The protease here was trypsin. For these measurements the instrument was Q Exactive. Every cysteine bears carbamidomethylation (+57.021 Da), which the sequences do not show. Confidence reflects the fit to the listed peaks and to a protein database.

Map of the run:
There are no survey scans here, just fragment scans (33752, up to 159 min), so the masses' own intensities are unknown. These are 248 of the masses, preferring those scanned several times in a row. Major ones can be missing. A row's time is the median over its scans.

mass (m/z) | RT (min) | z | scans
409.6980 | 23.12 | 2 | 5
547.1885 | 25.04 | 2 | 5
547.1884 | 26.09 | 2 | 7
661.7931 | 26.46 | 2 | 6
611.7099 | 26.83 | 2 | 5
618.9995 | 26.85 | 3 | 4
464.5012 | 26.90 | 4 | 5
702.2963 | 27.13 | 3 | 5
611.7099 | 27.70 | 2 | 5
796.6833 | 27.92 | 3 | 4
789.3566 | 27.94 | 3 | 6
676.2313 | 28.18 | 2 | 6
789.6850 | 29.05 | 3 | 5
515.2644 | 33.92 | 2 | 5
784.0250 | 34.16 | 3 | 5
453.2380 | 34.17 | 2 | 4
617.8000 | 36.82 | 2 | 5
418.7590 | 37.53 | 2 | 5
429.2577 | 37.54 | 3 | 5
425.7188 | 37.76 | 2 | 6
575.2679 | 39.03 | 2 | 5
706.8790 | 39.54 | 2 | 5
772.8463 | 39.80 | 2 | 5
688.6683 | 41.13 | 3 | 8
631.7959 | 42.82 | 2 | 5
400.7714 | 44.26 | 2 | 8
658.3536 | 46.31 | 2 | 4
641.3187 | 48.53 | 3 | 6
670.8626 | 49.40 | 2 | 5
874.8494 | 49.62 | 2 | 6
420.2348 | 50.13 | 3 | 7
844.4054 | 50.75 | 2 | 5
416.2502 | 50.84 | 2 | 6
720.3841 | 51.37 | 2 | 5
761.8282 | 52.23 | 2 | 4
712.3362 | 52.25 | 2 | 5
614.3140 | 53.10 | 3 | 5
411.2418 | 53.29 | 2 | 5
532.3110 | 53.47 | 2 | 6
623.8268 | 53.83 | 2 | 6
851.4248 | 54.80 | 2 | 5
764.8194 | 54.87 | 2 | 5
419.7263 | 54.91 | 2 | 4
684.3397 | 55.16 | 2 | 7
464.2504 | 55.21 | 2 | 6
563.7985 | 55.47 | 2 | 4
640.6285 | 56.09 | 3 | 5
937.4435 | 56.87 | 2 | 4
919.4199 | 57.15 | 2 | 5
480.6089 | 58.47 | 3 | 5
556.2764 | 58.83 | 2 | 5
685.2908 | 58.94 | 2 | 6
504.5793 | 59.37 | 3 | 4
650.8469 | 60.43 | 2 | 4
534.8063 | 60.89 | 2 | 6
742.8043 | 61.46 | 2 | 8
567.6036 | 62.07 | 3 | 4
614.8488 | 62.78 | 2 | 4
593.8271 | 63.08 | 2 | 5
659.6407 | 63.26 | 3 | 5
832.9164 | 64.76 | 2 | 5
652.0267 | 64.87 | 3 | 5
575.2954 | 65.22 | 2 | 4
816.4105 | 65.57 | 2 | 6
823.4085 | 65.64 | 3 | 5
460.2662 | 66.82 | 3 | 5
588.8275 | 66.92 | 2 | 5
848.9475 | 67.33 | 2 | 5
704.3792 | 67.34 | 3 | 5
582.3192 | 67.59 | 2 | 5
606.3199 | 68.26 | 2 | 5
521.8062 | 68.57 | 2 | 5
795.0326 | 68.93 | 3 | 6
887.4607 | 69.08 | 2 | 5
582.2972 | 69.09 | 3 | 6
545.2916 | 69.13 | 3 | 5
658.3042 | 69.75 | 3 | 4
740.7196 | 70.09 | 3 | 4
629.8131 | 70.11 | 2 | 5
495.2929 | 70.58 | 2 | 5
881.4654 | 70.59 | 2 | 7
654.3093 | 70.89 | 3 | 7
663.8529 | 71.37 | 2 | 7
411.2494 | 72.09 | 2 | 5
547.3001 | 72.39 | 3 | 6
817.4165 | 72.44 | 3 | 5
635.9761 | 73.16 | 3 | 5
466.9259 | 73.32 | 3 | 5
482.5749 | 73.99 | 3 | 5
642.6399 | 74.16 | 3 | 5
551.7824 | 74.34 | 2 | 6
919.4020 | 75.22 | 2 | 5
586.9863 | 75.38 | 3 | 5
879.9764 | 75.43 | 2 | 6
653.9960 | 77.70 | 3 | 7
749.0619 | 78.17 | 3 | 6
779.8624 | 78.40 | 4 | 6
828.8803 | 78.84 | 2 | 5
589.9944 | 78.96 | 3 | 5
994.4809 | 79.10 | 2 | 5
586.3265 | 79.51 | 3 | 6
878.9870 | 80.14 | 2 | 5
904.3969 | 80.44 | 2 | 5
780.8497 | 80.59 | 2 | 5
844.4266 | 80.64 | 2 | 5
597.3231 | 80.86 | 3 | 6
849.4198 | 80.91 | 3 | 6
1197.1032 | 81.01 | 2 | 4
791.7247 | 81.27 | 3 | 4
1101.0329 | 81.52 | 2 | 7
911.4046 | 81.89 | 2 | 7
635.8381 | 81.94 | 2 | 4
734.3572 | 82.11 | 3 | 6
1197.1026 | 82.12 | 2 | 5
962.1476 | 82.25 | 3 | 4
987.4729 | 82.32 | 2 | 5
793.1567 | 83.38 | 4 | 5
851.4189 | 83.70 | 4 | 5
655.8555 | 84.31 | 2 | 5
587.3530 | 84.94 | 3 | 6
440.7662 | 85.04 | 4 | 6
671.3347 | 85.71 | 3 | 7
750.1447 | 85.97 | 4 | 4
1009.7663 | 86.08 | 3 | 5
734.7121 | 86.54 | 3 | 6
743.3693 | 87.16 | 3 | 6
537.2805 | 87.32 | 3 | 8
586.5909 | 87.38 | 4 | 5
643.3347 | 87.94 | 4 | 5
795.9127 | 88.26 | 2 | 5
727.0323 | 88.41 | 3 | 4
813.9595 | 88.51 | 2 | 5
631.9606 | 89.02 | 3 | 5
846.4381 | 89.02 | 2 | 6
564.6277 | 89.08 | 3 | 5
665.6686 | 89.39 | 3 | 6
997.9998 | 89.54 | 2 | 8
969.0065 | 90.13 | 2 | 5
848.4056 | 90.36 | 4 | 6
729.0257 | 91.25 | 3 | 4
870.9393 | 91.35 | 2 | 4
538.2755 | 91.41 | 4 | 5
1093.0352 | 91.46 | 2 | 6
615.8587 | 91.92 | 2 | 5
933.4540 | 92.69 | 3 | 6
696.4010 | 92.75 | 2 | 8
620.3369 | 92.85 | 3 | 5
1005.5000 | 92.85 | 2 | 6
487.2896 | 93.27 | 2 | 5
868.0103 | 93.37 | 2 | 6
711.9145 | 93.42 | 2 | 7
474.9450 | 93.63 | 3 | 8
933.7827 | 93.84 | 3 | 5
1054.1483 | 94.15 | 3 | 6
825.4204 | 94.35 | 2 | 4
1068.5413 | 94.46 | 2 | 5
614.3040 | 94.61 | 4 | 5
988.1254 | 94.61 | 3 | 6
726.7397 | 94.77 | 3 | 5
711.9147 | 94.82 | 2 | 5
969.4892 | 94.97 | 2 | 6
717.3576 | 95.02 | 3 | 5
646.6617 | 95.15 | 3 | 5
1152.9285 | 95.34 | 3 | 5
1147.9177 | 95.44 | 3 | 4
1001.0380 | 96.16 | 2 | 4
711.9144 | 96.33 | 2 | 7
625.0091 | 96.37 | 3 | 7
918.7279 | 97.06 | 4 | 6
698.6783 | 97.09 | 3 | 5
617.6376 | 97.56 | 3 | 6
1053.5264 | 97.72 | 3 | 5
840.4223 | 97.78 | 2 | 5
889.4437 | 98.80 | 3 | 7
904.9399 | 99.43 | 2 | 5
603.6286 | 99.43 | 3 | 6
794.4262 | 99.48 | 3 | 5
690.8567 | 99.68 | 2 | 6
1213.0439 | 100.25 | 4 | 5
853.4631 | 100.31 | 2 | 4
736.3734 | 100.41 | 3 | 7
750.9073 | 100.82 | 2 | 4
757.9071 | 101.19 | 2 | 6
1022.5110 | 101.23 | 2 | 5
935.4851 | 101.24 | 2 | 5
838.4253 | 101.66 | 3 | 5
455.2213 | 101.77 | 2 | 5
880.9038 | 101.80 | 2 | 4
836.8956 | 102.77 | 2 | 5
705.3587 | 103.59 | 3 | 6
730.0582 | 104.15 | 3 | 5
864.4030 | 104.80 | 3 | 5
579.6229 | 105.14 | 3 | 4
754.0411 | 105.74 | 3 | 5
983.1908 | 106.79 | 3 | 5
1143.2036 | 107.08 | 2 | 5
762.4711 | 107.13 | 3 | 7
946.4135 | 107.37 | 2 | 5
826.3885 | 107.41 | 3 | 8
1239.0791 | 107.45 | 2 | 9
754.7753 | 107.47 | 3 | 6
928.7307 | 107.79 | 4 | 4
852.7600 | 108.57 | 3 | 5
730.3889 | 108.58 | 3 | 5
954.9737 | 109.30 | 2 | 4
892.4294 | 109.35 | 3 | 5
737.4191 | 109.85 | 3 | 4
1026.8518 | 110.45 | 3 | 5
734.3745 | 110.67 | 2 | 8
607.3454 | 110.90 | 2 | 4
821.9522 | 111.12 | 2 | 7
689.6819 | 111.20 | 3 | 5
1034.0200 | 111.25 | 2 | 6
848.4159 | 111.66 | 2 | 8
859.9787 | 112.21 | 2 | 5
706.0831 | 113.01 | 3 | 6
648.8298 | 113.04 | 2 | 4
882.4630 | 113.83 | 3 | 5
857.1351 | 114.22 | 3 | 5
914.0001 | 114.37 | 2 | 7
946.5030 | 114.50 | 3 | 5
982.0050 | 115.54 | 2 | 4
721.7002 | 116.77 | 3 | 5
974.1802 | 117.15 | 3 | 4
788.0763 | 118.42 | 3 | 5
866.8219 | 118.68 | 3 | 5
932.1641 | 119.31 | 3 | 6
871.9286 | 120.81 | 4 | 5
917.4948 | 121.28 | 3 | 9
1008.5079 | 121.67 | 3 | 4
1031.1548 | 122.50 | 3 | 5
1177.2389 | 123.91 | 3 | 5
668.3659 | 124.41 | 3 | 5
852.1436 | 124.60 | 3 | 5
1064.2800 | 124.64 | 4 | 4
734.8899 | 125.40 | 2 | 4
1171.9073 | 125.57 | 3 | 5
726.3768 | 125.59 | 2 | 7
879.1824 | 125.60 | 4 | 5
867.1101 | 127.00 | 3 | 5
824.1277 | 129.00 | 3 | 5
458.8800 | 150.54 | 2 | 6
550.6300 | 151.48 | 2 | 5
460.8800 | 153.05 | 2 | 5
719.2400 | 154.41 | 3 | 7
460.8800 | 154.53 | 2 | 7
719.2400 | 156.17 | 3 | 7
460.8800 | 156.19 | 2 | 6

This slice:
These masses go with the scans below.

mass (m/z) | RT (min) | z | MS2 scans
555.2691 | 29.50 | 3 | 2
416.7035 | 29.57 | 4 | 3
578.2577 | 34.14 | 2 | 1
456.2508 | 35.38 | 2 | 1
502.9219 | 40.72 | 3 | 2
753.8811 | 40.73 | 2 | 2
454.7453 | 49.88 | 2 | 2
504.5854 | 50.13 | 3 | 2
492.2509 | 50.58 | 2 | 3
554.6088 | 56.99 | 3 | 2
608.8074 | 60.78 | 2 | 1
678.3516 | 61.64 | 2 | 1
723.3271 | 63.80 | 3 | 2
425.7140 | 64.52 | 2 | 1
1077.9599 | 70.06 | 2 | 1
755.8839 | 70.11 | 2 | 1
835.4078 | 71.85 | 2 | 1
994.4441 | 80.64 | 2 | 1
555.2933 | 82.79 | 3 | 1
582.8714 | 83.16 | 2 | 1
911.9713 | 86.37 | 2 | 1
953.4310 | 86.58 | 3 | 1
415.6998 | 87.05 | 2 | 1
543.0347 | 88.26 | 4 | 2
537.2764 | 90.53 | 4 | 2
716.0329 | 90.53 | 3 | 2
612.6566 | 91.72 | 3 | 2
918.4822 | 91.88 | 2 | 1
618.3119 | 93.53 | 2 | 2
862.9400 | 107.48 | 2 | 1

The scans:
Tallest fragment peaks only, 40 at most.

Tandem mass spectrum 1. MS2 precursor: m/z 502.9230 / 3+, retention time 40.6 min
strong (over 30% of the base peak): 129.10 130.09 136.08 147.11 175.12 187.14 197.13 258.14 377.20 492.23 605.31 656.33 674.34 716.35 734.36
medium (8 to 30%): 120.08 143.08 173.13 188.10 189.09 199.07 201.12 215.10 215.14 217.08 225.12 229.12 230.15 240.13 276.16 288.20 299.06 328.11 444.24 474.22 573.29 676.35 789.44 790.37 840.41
Annotation: 147.11 is y1+; 276.16 is y2+; 377.20 is y3+; 492.23 is y4+; 605.31 is y5+; 734.36 is y6+; 230.15 is b2+; 444.24 is b4+; 573.29 is b5+; 674.34 is b6+; 129.10 is y1-H2O+; 130.09 is y1-NH3+; 258.14 is y2-H2O+; 474.22 is y4-H2O+; 716.35 is y6-H2O+; 656.33 is b6-H2O+; 173.13 is int(TV-CO); 189.09 is int(DT-CO); 199.07 is int(DT-H2O); 201.12 is int(TV); 215.10 is int(VD); 217.08 is int(DT); 229.12 is int(VE)
Sequences that fit:
- TKVDETVEIDTEK (prob. 0.99)

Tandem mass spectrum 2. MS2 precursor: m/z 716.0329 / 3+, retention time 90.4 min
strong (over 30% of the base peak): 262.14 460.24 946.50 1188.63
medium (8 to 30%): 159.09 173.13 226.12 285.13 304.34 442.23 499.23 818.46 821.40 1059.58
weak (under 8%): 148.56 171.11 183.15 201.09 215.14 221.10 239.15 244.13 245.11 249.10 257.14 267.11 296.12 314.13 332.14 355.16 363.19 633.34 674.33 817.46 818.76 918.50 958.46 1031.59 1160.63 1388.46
Annotation: 262.14 is y2+; 363.19 is y3+; 460.24 is y4+; 674.33 is y6+; 821.40 is y7+; 958.46 is y8+; 633.34 is b5+; 817.46 is b7+; 946.50 is b8+; 1059.58 is b9+; 1188.63 is b10+; 244.13 is y2-H2O+; 245.11 is y2-NH3+; 442.23 is y4-H2O+; 239.15 is b2-NH3+; 918.50 is a8+; 1031.59 is a9+; 1160.63 is a10+; 201.09 is int(AE); 215.14 is int(TL); 249.10 is int(EH-H2O); 257.14 is int(HF-CO); 267.11 is int(EH); 285.13 is int(HF); 296.12 is int(DPT-H2O); 314.13 is int(DPT); 499.23 is int(HFVD)
Sequences that fit:
- VREFTLAEIEHFVDPTDK (prob. 0.99)

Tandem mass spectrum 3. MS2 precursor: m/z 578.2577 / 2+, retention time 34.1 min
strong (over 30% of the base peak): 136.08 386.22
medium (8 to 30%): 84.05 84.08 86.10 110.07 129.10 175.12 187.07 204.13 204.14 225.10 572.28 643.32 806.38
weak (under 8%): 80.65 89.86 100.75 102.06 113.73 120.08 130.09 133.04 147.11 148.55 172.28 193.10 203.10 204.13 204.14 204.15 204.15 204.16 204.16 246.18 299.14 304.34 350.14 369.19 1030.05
Annotation: 175.12 is y1+; 386.22 is y3+; 572.28 is y5+; 643.32 is y6+; 806.38 is y7+; 187.07 is b2+; 350.14 is b3+; 369.19 is y3-NH3+; 102.06 is a1+; 84.05 is Imm-E-H2O; 136.08 is Imm-Y
Sequences that fit:
- EGYYAADPNR (prob. 0.99)

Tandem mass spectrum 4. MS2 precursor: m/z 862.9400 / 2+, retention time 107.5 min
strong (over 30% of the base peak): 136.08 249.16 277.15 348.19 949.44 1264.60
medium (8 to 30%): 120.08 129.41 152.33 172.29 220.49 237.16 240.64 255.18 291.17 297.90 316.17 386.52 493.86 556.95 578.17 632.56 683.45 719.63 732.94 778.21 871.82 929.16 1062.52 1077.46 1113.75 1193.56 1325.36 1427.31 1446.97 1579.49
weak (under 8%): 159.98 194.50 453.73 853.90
Annotation: 949.44 is y7+; 1062.52 is y8+; 1193.56 is y9+; 1264.60 is y10+; 277.15 is b2+; 348.19 is b3+; 249.16 is a2+; 316.17 is int(IAM); 136.08 is Imm-Y
Sequences that fit:
- YLAIAMLPCSMLWR (prob. 0.90)

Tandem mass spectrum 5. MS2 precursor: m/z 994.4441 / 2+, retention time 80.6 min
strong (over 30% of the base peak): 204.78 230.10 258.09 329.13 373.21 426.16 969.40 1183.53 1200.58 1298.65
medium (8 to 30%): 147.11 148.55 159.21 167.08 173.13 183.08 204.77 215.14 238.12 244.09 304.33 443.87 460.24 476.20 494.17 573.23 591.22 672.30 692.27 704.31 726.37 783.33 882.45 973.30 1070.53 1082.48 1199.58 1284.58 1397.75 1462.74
Annotation: 147.11 is y1+; 373.21 is y3+; 460.24 is y4+; 783.33 is y6+; 969.40 is y8+; 1082.48 is y9+; 1183.53 is y10+; 1284.58 is y11+; 258.09 is b2+; 329.13 is b3+; 476.20 is b4+; 591.22 is b5+; 704.31 is b6+; 230.10 is a2+; 215.14 is int(LT); 494.17 is int(CAFD)
Sequences that fit:
- PCAFDLTTLGECYSPEK (prob. 0.99)

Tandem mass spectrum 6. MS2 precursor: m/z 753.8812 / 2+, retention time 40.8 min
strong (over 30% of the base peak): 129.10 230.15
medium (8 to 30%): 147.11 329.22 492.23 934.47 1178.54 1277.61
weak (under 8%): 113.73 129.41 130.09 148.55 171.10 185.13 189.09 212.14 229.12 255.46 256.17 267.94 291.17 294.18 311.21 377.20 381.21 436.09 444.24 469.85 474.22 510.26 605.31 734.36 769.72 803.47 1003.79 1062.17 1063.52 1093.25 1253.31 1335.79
The same neutral mass as scan 1, in a different charge state and at about the same time. The peaks in common include scan 1's b2+, b4+, y1+, y3+, y4+, y5+ and y6+.
Annotation: 147.11 is y1+; 377.20 is y3+; 492.23 is y4+; 605.31 is y5+; 734.36 is y6+; 934.47 is y8+; 1063.52 is y9+; 1178.54 is y10+; 1277.61 is y11+; 230.15 is b2+; 329.22 is b3+; 444.24 is b4+; 129.10 is y1-H2O+; 130.09 is y1-NH3+; 474.22 is y4-H2O+; 212.14 is b2-H2O+; 311.21 is b3-H2O+; 229.12 is int(VE)
Sequences that fit:
- TKVDETVEIDTEK (prob. 0.99)

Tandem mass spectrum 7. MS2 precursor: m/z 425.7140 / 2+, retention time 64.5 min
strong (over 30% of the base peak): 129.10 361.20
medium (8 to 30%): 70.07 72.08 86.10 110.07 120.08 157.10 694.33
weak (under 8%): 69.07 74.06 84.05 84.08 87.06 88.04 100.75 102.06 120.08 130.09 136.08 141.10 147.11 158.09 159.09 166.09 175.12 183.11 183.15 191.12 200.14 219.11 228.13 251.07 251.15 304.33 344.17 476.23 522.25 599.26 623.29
Annotation: 175.12 is y1+; 361.20 is y2+; 476.23 is y3+; 623.29 is y4+; 694.33 is y5+; 157.10 is b2+; 228.13 is b3+; 158.09 is y1-NH3+; 344.17 is y2-NH3+; 129.10 is a2+; 200.14 is a3+; 191.12 is int(AF-CO); 219.11 is int(AF); 72.08 is Imm-V; 88.04 is Imm-D; 120.08 is Imm-F; 159.09 is Imm-W
Sequences that fit:
- GVAFDWR (prob. 0.99)

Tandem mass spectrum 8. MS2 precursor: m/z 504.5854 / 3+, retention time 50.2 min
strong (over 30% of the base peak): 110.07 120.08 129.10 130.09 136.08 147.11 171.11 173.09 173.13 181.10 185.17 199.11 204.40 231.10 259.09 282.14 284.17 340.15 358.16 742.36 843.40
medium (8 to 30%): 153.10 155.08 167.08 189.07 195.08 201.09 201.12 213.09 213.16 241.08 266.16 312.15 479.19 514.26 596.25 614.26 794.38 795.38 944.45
Annotation: 147.11 is y1+; 284.17 is y2+; 514.26 is y4+; 742.36 is y6+; 843.40 is y7+; 944.45 is y8+; 259.09 is b2+; 358.16 is b3+; 129.10 is y1-H2O+; 130.09 is y1-NH3+; 266.16 is y2-H2O+; 241.08 is b2-H2O+; 340.15 is b3-H2O+; 231.10 is a2+; 596.25 is int(PMTEH); 110.07 is Imm-H
Sequences that fit:
- EEVIPTTPMTEHK (prob. 0.99)

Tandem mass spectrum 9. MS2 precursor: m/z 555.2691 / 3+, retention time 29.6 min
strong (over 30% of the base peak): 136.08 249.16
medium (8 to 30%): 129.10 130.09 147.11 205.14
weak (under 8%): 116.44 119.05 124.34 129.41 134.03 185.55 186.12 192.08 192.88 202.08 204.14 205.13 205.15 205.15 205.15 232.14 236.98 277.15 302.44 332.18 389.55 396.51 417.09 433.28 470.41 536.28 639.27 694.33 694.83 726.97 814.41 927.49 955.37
Annotation: 147.11 is y1+; 433.28 is y4+; 814.41 is y7+; 927.49 is y8+; 536.28 is y10++; 694.33 is y13++; 277.15 is b2+; 129.10 is y1-H2O+; 130.09 is y1-NH3+; 249.16 is a2+; 186.12 is int(GK); 202.08 is int(SN); 136.08 is Imm-Y; 694.83 is y13++ isotope
Sequences that fit:
- YLSNDGSLHEDTGKK (prob. 0.90)

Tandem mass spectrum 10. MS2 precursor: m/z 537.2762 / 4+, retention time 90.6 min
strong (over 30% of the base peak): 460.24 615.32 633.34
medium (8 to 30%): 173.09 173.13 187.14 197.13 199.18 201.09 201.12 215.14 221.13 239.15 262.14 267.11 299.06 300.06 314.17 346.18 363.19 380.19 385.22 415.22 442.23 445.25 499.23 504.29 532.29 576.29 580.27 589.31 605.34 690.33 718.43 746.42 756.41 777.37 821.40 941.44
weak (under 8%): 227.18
The same neutral mass as scan 2, in a different charge state and at about the same time. Recurring here: that scan's b5+, y2+, y3+, y4+ and y7+.
Annotation: 262.14 is y2+; 363.19 is y3+; 460.24 is y4+; 821.40 is y7+; 385.22 is b3+; 532.29 is b4+; 633.34 is b5+; 746.42 is b6+; 173.09 is y3-H2O++; 442.23 is y4-H2O+; 941.44 is y8-NH3+; 239.15 is b2-NH3+; 615.32 is b5-H2O+; 504.29 is a4+; 605.34 is a5+; 718.43 is a6+; 187.14 is int(TL-CO); 197.13 is int(TL-H2O); 201.09 is int(AE); 215.14 is int(TL); 267.11 is int(EH); 314.17 is int(LAE); 380.19 is int(IEH); 415.22 is int(TLAE); 499.23 is int(HFVD)
Sequences that fit:
- VREFTLAEIEHFVDPTDK (prob. 0.90)

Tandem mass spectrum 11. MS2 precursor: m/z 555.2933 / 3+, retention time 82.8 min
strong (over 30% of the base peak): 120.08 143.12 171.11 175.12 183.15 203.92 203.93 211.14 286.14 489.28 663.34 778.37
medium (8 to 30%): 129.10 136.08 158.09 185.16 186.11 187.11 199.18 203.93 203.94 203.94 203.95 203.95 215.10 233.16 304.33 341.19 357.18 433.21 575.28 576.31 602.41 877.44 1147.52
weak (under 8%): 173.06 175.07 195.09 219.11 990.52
Annotation: 175.12 is y1+; 489.28 is y5+; 576.31 is y6+; 663.34 is y7+; 778.37 is y8+; 877.44 is y9+; 990.52 is y10+; 171.11 is b2+; 357.18 is b4+; 158.09 is y1-NH3+; 143.12 is a2+; 175.07 is int(SS); 187.11 is int(DV-CO); 215.10 is int(DV); 219.11 is int(AF); 286.14 is int(VAD); 433.21 is int(DVAF); 120.08 is Imm-F
Sequences that fit:
- AVADVAFIVDSSGSIGR (prob. 0.50)
- AVADVAFLVDSSGSIGR (prob. 0.50)
Mass alone cannot separate the I and L versions.

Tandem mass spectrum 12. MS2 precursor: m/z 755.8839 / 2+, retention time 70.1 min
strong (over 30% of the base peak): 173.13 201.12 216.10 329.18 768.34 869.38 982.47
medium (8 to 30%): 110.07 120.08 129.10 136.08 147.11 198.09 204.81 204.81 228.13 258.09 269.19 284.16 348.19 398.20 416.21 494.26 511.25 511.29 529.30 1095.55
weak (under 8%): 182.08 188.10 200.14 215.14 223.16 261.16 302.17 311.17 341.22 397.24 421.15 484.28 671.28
Annotation: 147.11 is y1+; 261.16 is y3+; 348.19 is y4+; 511.25 is y5+; 671.28 is y6+; 768.34 is y7+; 869.38 is y8+; 982.47 is y9+; 1095.55 is y10+; 201.12 is b2+; 302.17 is b3+; 416.21 is b4+; 529.30 is b5+; 129.10 is y1-H2O+; 284.16 is b3-H2O+; 398.20 is b4-H2O+; 511.29 is b5-H2O+; 173.13 is a2+; 188.10 is int(TN-CO); 198.09 is int(TN-H2O); 200.14 is int(NL-CO); 215.14 is int(IT); 216.10 is int(TN); 228.13 is int(NL); 258.09 is int(PC); 311.17 is int(ITN-H2O); 329.18 is int(ITN); 341.22 is int(NLL); 421.15 is int(PCY); 136.08 is Imm-Y
Sequences that fit:
- SITNLLTPCYSGGK (prob. 0.99)

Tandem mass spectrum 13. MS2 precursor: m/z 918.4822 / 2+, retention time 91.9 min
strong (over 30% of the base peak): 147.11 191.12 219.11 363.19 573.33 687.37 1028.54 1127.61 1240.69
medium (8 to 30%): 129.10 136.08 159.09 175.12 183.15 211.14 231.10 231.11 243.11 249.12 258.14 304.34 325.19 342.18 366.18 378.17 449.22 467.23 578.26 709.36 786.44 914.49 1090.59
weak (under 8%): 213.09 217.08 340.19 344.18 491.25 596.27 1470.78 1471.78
Annotation: 147.11 is y1+; 363.19 is y3+; 573.33 is y5+; 687.37 is y6+; 786.44 is y7+; 914.49 is y8+; 1028.54 is y9+; 1127.61 is y10+; 1240.69 is y11+; 1470.78 is y13+; 219.11 is b2+; 366.18 is b3+; 467.23 is b4+; 596.27 is b5+; 709.36 is b6+; 129.10 is y1-H2O+; 258.14 is y2-H2O+; 449.22 is b4-H2O+; 578.26 is b5-H2O+; 191.12 is a2+; 183.15 is int(PI-CO); 211.14 is int(PI); 213.09 is int(TE-H2O); 217.08 is int(SE); 231.10 is int(TE); 231.11 is int(FT-H2O); 243.11 is int(NQ); 249.12 is int(FT); 325.19 is int(NPI); 342.18 is int(VNQ); 344.18 is int(TEL); 378.17 is int(FTE); 491.25 is int(FTEL); 1471.78 is y13+ isotope
Sequences that fit:
- AFFTELVNQVNPISEK (prob. 0.99)

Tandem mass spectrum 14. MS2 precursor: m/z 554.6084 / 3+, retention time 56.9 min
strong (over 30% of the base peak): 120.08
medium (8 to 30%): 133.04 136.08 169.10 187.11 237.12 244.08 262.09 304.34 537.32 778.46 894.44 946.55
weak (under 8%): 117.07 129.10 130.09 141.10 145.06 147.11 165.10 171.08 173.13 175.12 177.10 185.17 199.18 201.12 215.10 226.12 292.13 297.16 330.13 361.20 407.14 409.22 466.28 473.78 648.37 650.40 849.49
Annotation: 147.11 is y1+; 466.28 is y3+; 537.32 is y4+; 650.40 is y5+; 778.46 is y7+; 849.49 is y8+; 946.55 is y9+; 473.78 is y9++; 145.06 is b2+; 292.13 is b3+; 129.10 is y1-H2O+; 130.09 is y1-NH3+; 117.07 is a2+; 141.10 is int(PA-CO); 169.10 is int(PA); 226.12 is int(PAG); 244.08 is int(CT-H2O); 262.09 is int(CT); 297.16 is int(PAGA); 120.08 is Imm-F; 133.04 is Imm-C(cam); 136.08 is Imm-Y
Sequences that fit:
- SGFCTYPAGAIAYRK (prob. 0.99)

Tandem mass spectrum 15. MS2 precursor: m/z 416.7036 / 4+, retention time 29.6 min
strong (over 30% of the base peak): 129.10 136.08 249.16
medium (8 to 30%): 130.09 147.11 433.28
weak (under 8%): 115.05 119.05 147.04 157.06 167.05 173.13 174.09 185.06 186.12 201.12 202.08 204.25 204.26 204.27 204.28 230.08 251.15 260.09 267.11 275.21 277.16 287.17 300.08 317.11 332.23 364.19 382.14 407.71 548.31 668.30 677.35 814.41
Same neutral mass as scan 9, in a different charge state and at about the same time. Recurring here: scan 9's b2+, y1+, y4+ and y7+.
Annotation: 147.11 is y1+; 275.21 is y2+; 332.23 is y3+; 433.28 is y4+; 548.31 is y5+; 677.35 is y6+; 814.41 is y7+; 407.71 is y7++; 277.16 is b2+; 364.19 is b3+; 129.10 is y1-H2O+; 130.09 is y1-NH3+; 249.16 is a2+; 173.13 is int(LS-CO); 174.09 is int(SN-CO); 186.12 is int(GK); 201.12 is int(LS); 202.08 is int(SN); 230.08 is int(ND); 251.15 is int(LH); 260.09 is int(DGS); 267.11 is int(HE); 287.17 is int(TGK); 317.11 is int(SND); 382.14 is int(HED); 136.08 is Imm-Y
Sequences that fit:
- YLSNDGSLHEDTGKK (prob. 0.99)

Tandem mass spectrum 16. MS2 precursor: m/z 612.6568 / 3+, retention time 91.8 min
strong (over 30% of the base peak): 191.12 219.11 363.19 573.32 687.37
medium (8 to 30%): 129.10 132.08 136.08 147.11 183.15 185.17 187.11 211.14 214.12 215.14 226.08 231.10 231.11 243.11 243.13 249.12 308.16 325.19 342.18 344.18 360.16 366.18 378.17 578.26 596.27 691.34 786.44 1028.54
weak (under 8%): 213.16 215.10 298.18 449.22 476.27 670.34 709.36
The same neutral mass as scan 13, at another charge and at about the same time. The peaks in common include that scan's b5+, b6+, y1+, y3+, y5+, y6+, y7+ and y9+.
Annotation: 147.11 is y1+; 363.19 is y3+; 476.27 is y4+; 573.32 is y5+; 687.37 is y6+; 786.44 is y7+; 1028.54 is y9+; 219.11 is b2+; 366.18 is b3+; 596.27 is b5+; 709.36 is b6+; 129.10 is y1-H2O+; 670.34 is y6-NH3+; 449.22 is b4-H2O+; 578.26 is b5-H2O+; 691.34 is b6-H2O+; 191.12 is a2+; 183.15 is int(PI-CO); 185.17 is int(LV-CO); 211.14 is int(PI); 213.16 is int(LV); 214.12 is int(VN); 215.14 is int(EL-CO); 231.10 is int(TE); 231.11 is int(FT-H2O); 243.11 is int(NQ); 243.13 is int(EL); 249.12 is int(FT); 298.18 is int(PIS); 325.19 is int(NPI); 342.18 is int(VNQ); 344.18 is int(TEL); 360.16 is int(FTE-H2O); 378.17 is int(FTE)
Sequences that fit:
- AFFTELVNQVNPISEK (prob. 0.99)

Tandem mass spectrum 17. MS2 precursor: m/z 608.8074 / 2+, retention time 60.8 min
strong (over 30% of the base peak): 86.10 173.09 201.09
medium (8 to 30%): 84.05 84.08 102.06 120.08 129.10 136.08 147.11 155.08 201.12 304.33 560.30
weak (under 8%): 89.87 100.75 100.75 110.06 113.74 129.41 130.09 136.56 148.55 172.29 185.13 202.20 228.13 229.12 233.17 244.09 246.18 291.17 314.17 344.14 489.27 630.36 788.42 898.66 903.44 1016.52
Annotation: 147.11 is y1+; 246.18 is y2+; 489.27 is y4+; 560.30 is y5+; 788.42 is y7+; 903.44 is y8+; 1016.52 is y9+; 201.09 is b2+; 314.17 is b3+; 129.10 is y1-H2O+; 130.09 is y1-NH3+; 173.09 is a2+; 185.13 is int(IA); 201.12 is int(LD-CO); 229.12 is int(LD); 244.09 is int(NE); 344.14 is int(LDD); 84.05 is Imm-E-H2O; 84.08 is Imm-K-NH3; 86.10 is Imm-L/I; 102.06 is Imm-E
Sequences that fit:
- AELDDIANEVK (prob. 0.99)

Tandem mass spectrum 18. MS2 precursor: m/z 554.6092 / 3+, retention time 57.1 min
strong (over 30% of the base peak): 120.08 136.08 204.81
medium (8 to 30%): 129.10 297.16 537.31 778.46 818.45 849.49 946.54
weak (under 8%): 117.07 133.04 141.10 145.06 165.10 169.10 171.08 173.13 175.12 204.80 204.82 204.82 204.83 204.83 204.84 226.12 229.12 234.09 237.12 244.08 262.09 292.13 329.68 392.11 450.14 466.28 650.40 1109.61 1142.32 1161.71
The same precursor as scan 14 and at about the same time. Recurring here: that scan's b2+, b3+, y3+, y4+, y5+, y7+, y8+ and y9+.
Annotation: 466.28 is y3+; 537.31 is y4+; 650.40 is y5+; 778.46 is y7+; 849.49 is y8+; 946.54 is y9+; 1109.61 is y10+; 145.06 is b2+; 292.13 is b3+; 129.10 is y1-H2O+; 117.07 is a2+; 141.10 is int(PA-CO); 169.10 is int(PA); 226.12 is int(PAG); 234.09 is int(CT-CO); 244.08 is int(CT-H2O); 262.09 is int(CT); 297.16 is int(PAGA); 120.08 is Imm-F; 133.04 is Imm-C(cam); 136.08 is Imm-Y
Sequences that fit:
- SGFCTYPAGAIAYRK (prob. 0.99)

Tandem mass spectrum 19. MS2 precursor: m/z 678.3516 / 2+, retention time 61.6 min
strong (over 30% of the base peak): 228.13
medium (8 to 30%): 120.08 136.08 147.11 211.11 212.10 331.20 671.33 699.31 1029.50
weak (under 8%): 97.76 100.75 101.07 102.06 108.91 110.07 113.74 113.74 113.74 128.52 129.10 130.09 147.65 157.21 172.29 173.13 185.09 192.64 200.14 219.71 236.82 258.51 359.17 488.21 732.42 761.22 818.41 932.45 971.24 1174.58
Annotation: 147.11 is y1+; 331.20 is y3+; 671.33 is y6+; 818.41 is y7+; 932.45 is y8+; 1029.50 is y9+; 228.13 is b2+; 129.10 is y1-H2O+; 130.09 is y1-NH3+; 211.11 is b2-NH3+; 200.14 is a2+; 185.09 is int(PS); 212.10 is int(PN); 359.17 is int(PNF); 488.21 is int(FPQD); 699.31 is int(PNFPQD); 101.07 is Imm-Q; 120.08 is Imm-F
Sequences that fit:
- LNVPNFPQDPSK (prob. 0.99)

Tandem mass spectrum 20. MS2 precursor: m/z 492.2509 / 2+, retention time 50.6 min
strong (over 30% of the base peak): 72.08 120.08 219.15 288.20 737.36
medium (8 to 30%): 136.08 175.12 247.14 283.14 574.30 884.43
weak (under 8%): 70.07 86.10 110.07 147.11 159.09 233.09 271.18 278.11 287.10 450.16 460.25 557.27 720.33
Annotation: 175.12 is y1+; 288.20 is y2+; 460.25 is y4+; 574.30 is y5+; 737.36 is y6+; 884.43 is y7+; 247.14 is b2+; 271.18 is y2-NH3+; 557.27 is y5-NH3+; 720.33 is y6-NH3+; 219.15 is a2+; 278.11 is int(YN); 287.10 is int(NGD); 450.16 is int(YNGD); 72.08 is Imm-V; 86.10 is Imm-L/I; 120.08 is Imm-F; 136.08 is Imm-Y
Sequences that fit:
- VFYNGDLR (prob. 0.99)

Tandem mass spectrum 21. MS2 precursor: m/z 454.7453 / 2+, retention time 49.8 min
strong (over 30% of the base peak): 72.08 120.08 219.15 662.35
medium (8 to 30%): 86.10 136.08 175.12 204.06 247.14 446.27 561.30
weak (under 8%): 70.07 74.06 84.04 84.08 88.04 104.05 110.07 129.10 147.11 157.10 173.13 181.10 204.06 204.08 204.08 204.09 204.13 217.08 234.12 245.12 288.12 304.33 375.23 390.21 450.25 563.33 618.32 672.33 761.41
Annotation: 175.12 is y1+; 375.23 is y3+; 446.27 is y4+; 561.30 is y5+; 662.35 is y6+; 761.41 is y7+; 247.14 is b2+; 245.12 is y2-NH3+; 219.15 is a2+; 217.08 is int(TD); 288.12 is int(TDA); 72.08 is Imm-V; 74.06 is Imm-T; 86.10 is Imm-L/I; 88.04 is Imm-D; 120.08 is Imm-F
Sequences that fit:
- FVTDALSR (prob. 0.99)

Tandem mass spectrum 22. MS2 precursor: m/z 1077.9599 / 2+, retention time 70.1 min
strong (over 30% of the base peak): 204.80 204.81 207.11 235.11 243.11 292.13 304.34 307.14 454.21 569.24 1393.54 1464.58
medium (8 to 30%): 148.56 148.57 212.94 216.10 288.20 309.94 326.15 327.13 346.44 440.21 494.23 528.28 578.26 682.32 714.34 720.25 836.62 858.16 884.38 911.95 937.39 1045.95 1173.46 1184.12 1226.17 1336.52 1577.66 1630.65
Annotation: 307.14 is y2+; 454.21 is y3+; 569.24 is y4+; 682.32 is y5+; 884.38 is y7+; 1173.46 is y9+; 1336.52 is y10+; 1393.54 is y11+; 1464.58 is y12+; 1577.66 is y13+; 235.11 is b2+; 578.26 is b5+; 207.11 is a2+; 216.10 is int(NT); 243.11 is int(QN); 292.13 is int(YQ)
Sequences that fit:
- AYQNTLAGYCESDIDFCK (prob. 0.99)

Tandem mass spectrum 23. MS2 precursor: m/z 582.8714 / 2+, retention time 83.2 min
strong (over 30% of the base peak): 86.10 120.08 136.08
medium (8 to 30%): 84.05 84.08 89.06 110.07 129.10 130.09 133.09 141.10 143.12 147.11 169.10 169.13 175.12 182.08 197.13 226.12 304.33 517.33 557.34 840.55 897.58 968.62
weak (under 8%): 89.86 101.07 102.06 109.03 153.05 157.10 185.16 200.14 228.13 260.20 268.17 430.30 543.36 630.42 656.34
Annotation: 147.11 is y1+; 260.20 is y2+; 430.30 is y4+; 517.33 is y5+; 630.42 is y6+; 840.55 is y8+; 897.58 is y9+; 968.62 is y10+; 197.13 is b2+; 268.17 is b3+; 129.10 is y1-H2O+; 130.09 is y1-NH3+; 169.13 is a2+; 141.10 is int(PA-CO); 169.10 is int(PA); 226.12 is int(PAG); 84.08 is Imm-K-NH3; 86.10 is Imm-L/I
Sequences that fit:
- VPAGPLLSGILK (prob. 0.99)

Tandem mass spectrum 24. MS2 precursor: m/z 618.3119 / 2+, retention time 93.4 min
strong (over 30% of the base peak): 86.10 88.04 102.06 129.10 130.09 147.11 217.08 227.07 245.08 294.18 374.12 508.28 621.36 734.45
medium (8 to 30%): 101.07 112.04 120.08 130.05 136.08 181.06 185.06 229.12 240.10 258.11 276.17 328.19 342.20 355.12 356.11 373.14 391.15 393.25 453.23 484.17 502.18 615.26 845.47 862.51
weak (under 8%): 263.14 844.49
Annotation: 147.11 is y1+; 294.18 is y2+; 393.25 is y3+; 508.28 is y4+; 621.36 is y5+; 734.45 is y6+; 862.51 is y7+; 130.05 is b1+; 245.08 is b2+; 374.12 is b3+; 502.18 is b4+; 615.26 is b5+; 129.10 is y1-H2O+; 130.09 is y1-NH3+; 276.17 is y2-H2O+; 844.49 is y7-H2O+; 845.47 is y7-NH3+; 227.07 is b2-H2O+; 356.11 is b3-H2O+; 484.17 is b4-H2O+; 102.06 is a1+; 217.08 is a2+; 229.12 is int(LD); 240.10 is int(EQ-H2O); 258.11 is int(EQ); 328.19 is int(LDV); 342.20 is int(LLD); 355.12 is int(DEQ-H2O); 373.14 is int(DEQ); 86.10 is Imm-L/I; 88.04 is Imm-D; 101.07 is Imm-Q; 120.08 is Imm-F
Sequences that fit:
- [Acetyl]-SDEQLLDVFK (prob. 0.99)

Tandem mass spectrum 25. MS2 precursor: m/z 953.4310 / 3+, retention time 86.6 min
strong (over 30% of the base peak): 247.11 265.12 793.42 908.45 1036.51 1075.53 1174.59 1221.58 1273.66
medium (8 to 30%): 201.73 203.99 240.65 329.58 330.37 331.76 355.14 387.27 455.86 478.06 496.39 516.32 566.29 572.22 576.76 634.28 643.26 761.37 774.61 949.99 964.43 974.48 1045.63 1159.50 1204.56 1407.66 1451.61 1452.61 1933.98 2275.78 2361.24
Annotation: 387.27 is y3+; 516.32 is y4+; 793.42 is y6+; 908.45 is y7+; 1036.51 is y8+; 1221.58 is y10+; 1407.66 is y11+; 1451.61 is b11+; 1204.56 is y10-NH3+; 265.12 is a2+; 1452.61 is b11+ isotope
Sequences that fit:
- EYWDYESHVIEWGQQDNYELVR (prob. 0.90)

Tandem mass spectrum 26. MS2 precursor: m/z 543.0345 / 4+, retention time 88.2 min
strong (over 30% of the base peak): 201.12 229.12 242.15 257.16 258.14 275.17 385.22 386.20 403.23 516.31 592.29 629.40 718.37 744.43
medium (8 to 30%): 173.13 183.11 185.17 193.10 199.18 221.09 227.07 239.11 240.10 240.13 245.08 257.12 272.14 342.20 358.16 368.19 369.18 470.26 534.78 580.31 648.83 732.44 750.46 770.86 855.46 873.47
Annotation: 275.17 is y2+; 403.23 is y3+; 516.31 is y4+; 629.40 is y5+; 744.43 is y6+; 873.47 is y7+; 272.14 is b2+; 534.78 is b9++; 592.29 is b10++; 648.83 is b11++; 770.86 is b13++; 257.16 is y2-H2O+; 258.14 is y2-NH3+; 385.22 is y3-H2O+; 386.20 is y3-NH3+; 855.46 is y7-H2O+; 173.13 is int(IS-CO); 183.11 is int(IS-H2O); 201.12 is int(IS); 227.07 is int(ED-H2O); 229.12 is int(DI); 242.15 is int(LQ); 245.08 is int(ED); 257.12 is int(QQ); 342.20 is int(DLL); 358.16 is int(DLE); 470.26 is int(DLLQ)
Sequences that fit:
- RDRPDISIDDLEDLLQQK (prob. 0.99)

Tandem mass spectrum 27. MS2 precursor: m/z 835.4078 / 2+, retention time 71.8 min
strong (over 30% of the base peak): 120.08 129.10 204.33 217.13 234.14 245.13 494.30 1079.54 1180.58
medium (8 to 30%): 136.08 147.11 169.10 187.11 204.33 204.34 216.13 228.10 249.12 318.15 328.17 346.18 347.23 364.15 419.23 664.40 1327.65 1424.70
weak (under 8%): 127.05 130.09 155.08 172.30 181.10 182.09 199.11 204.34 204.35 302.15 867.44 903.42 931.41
Annotation: 147.11 is y1+; 234.14 is y2+; 347.23 is y3+; 494.30 is y4+; 664.40 is y6+; 1079.54 is y10+; 1180.58 is y11+; 1327.65 is y12+; 1424.70 is y13+; 129.10 is y1-H2O+; 130.09 is y1-NH3+; 216.13 is y2-H2O+; 127.05 is b2-H2O+; 228.10 is b3-H2O+; 181.10 is int(TP-H2O); 199.11 is int(TP); 217.13 is int(PF-CO); 245.13 is int(PF); 249.12 is int(FT); 328.17 is int(TPF-H2O); 346.18 is int(TPF); 120.08 is Imm-F
Sequences that fit:
- GSTPFTGNDEGIFISK (prob. 0.99)

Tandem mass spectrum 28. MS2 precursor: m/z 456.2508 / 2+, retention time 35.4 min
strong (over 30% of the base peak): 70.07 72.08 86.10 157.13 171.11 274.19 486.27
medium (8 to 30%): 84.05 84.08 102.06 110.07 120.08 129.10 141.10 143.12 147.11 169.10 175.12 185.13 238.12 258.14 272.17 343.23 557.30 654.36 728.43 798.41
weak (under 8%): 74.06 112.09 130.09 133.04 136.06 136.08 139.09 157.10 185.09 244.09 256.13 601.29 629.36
Annotation: 175.12 is y1+; 274.19 is y2+; 486.27 is y4+; 557.30 is y5+; 654.36 is y6+; 798.41 is y8+; 171.11 is b2+; 258.14 is b3+; 143.12 is a2+; 141.10 is int(PA-CO); 157.10 is int(SP-CO); 169.10 is int(PA); 185.09 is int(SP); 238.12 is int(SPA-H2O); 256.13 is int(SPA); 70.07 is Imm-P; 72.08 is Imm-V; 86.10 is Imm-L/I; 112.09 is Imm-R-NH3
Sequences that fit:
- LGSPAPDVR (prob. 0.99)

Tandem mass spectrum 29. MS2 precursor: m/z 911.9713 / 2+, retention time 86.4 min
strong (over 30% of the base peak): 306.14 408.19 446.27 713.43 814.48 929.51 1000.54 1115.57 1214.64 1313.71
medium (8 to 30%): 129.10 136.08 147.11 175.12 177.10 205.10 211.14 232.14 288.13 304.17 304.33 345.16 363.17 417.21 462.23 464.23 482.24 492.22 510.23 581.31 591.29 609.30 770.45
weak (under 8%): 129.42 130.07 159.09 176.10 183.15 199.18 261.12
Annotation: 175.12 is y1+; 232.14 is y2+; 446.27 is y4+; 713.43 is y7+; 814.48 is y8+; 929.51 is y9+; 1000.54 is y10+; 1115.57 is y11+; 1214.64 is y12+; 1313.71 is y13+; 205.10 is b2+; 306.14 is b3+; 363.17 is b4+; 510.23 is b5+; 609.30 is b6+; 288.13 is b3-H2O+; 345.16 is b4-H2O+; 492.22 is b5-H2O+; 591.29 is b6-H2O+; 177.10 is a2+; 482.24 is a5+; 581.31 is a6+; 304.17 is int(GFV)
Sequences that fit:
- GFTGFVVDAN[Deamidated]TPGITLGR (prob. 0.99)

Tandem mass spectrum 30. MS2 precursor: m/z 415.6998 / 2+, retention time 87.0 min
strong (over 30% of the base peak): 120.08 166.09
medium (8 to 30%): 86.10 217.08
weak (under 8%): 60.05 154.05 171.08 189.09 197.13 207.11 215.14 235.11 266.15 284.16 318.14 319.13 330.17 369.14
Annotation: 166.09 is y1+; 217.08 is b2+; 330.17 is b3+; 60.05 is a1+; 189.09 is a2+; 197.13 is int(IT-H2O); 207.11 is int(SF-CO); 215.14 is int(IT); 235.11 is int(SF); 86.10 is Imm-L/I; 120.08 is Imm-F
Sequences that fit:
- SEITSFF (prob. 0.80)

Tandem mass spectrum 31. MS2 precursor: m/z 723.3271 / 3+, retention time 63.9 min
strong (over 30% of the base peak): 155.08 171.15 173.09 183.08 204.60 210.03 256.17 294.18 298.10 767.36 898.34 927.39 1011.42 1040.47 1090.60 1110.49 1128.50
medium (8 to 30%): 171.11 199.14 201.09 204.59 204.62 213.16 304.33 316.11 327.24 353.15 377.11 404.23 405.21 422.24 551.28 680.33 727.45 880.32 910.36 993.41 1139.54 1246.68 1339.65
Annotation: 294.18 is y2+; 422.24 is y3+; 551.28 is y4+; 680.33 is y5+; 767.36 is y6+; 927.39 is y7+; 1040.47 is y8+; 1139.54 is y9+; 1339.65 is y11+; 201.09 is b2+; 316.11 is b3+; 1128.50 is b11+; 404.23 is y3-H2O+; 405.21 is y3-NH3+; 910.36 is y7-NH3+; 183.08 is b2-H2O+; 298.10 is b3-H2O+; 898.34 is b9-H2O+; 1110.49 is b11-H2O+; 173.09 is a2+; 213.16 is int(LV); 377.11 is int(CSE)
Sequences that fit:
- EADMSGTHSLVICSEEQFK (prob. 0.99)

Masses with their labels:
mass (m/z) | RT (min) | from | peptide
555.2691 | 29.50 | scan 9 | YLSNDGSLHEDTGKK
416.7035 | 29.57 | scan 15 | YLSNDGSLHEDTGKK
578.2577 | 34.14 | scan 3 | EGYYAADPNR
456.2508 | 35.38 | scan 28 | LGSPAPDVR
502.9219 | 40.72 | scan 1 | TKVDETVEIDTEK
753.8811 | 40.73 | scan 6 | TKVDETVEIDTEK
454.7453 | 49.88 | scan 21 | FVTDALSR
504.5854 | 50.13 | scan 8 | EEVIPTTPMTEHK
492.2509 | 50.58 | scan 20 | VFYNGDLR
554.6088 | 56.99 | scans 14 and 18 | SGFCTYPAGAIAYRK
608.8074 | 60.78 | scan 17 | AELDDIANEVK
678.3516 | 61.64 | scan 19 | LNVPNFPQDPSK
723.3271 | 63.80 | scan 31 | EADMSGTHSLVICSEEQFK
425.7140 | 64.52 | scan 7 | GVAFDWR
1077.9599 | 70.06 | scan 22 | AYQNTLAGYCESDIDFCK
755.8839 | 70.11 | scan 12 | SITNLLTPCYSGGK
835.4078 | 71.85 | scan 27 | GSTPFTGNDEGIFISK
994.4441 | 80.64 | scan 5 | PCAFDLTTLGECYSPEK
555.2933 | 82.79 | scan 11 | AVADVAFIVDSSGSIGR (I or L uncertain)
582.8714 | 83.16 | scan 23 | VPAGPLLSGILK
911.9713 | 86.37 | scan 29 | GFTGFVVDAN[Deamidated]TPGITLGR
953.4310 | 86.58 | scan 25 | EYWDYESHVIEWGQQDNYELVR
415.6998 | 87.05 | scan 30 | SEITSFF (uncertain)
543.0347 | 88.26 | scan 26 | RDRPDISIDDLEDLLQQK
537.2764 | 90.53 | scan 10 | VREFTLAEIEHFVDPTDK
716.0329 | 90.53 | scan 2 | VREFTLAEIEHFVDPTDK
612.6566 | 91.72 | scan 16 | AFFTELVNQVNPISEK
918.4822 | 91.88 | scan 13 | AFFTELVNQVNPISEK
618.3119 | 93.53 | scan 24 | [Acetyl]-SDEQLLDVFK
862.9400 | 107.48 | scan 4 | YLAIAMLPCSMLWR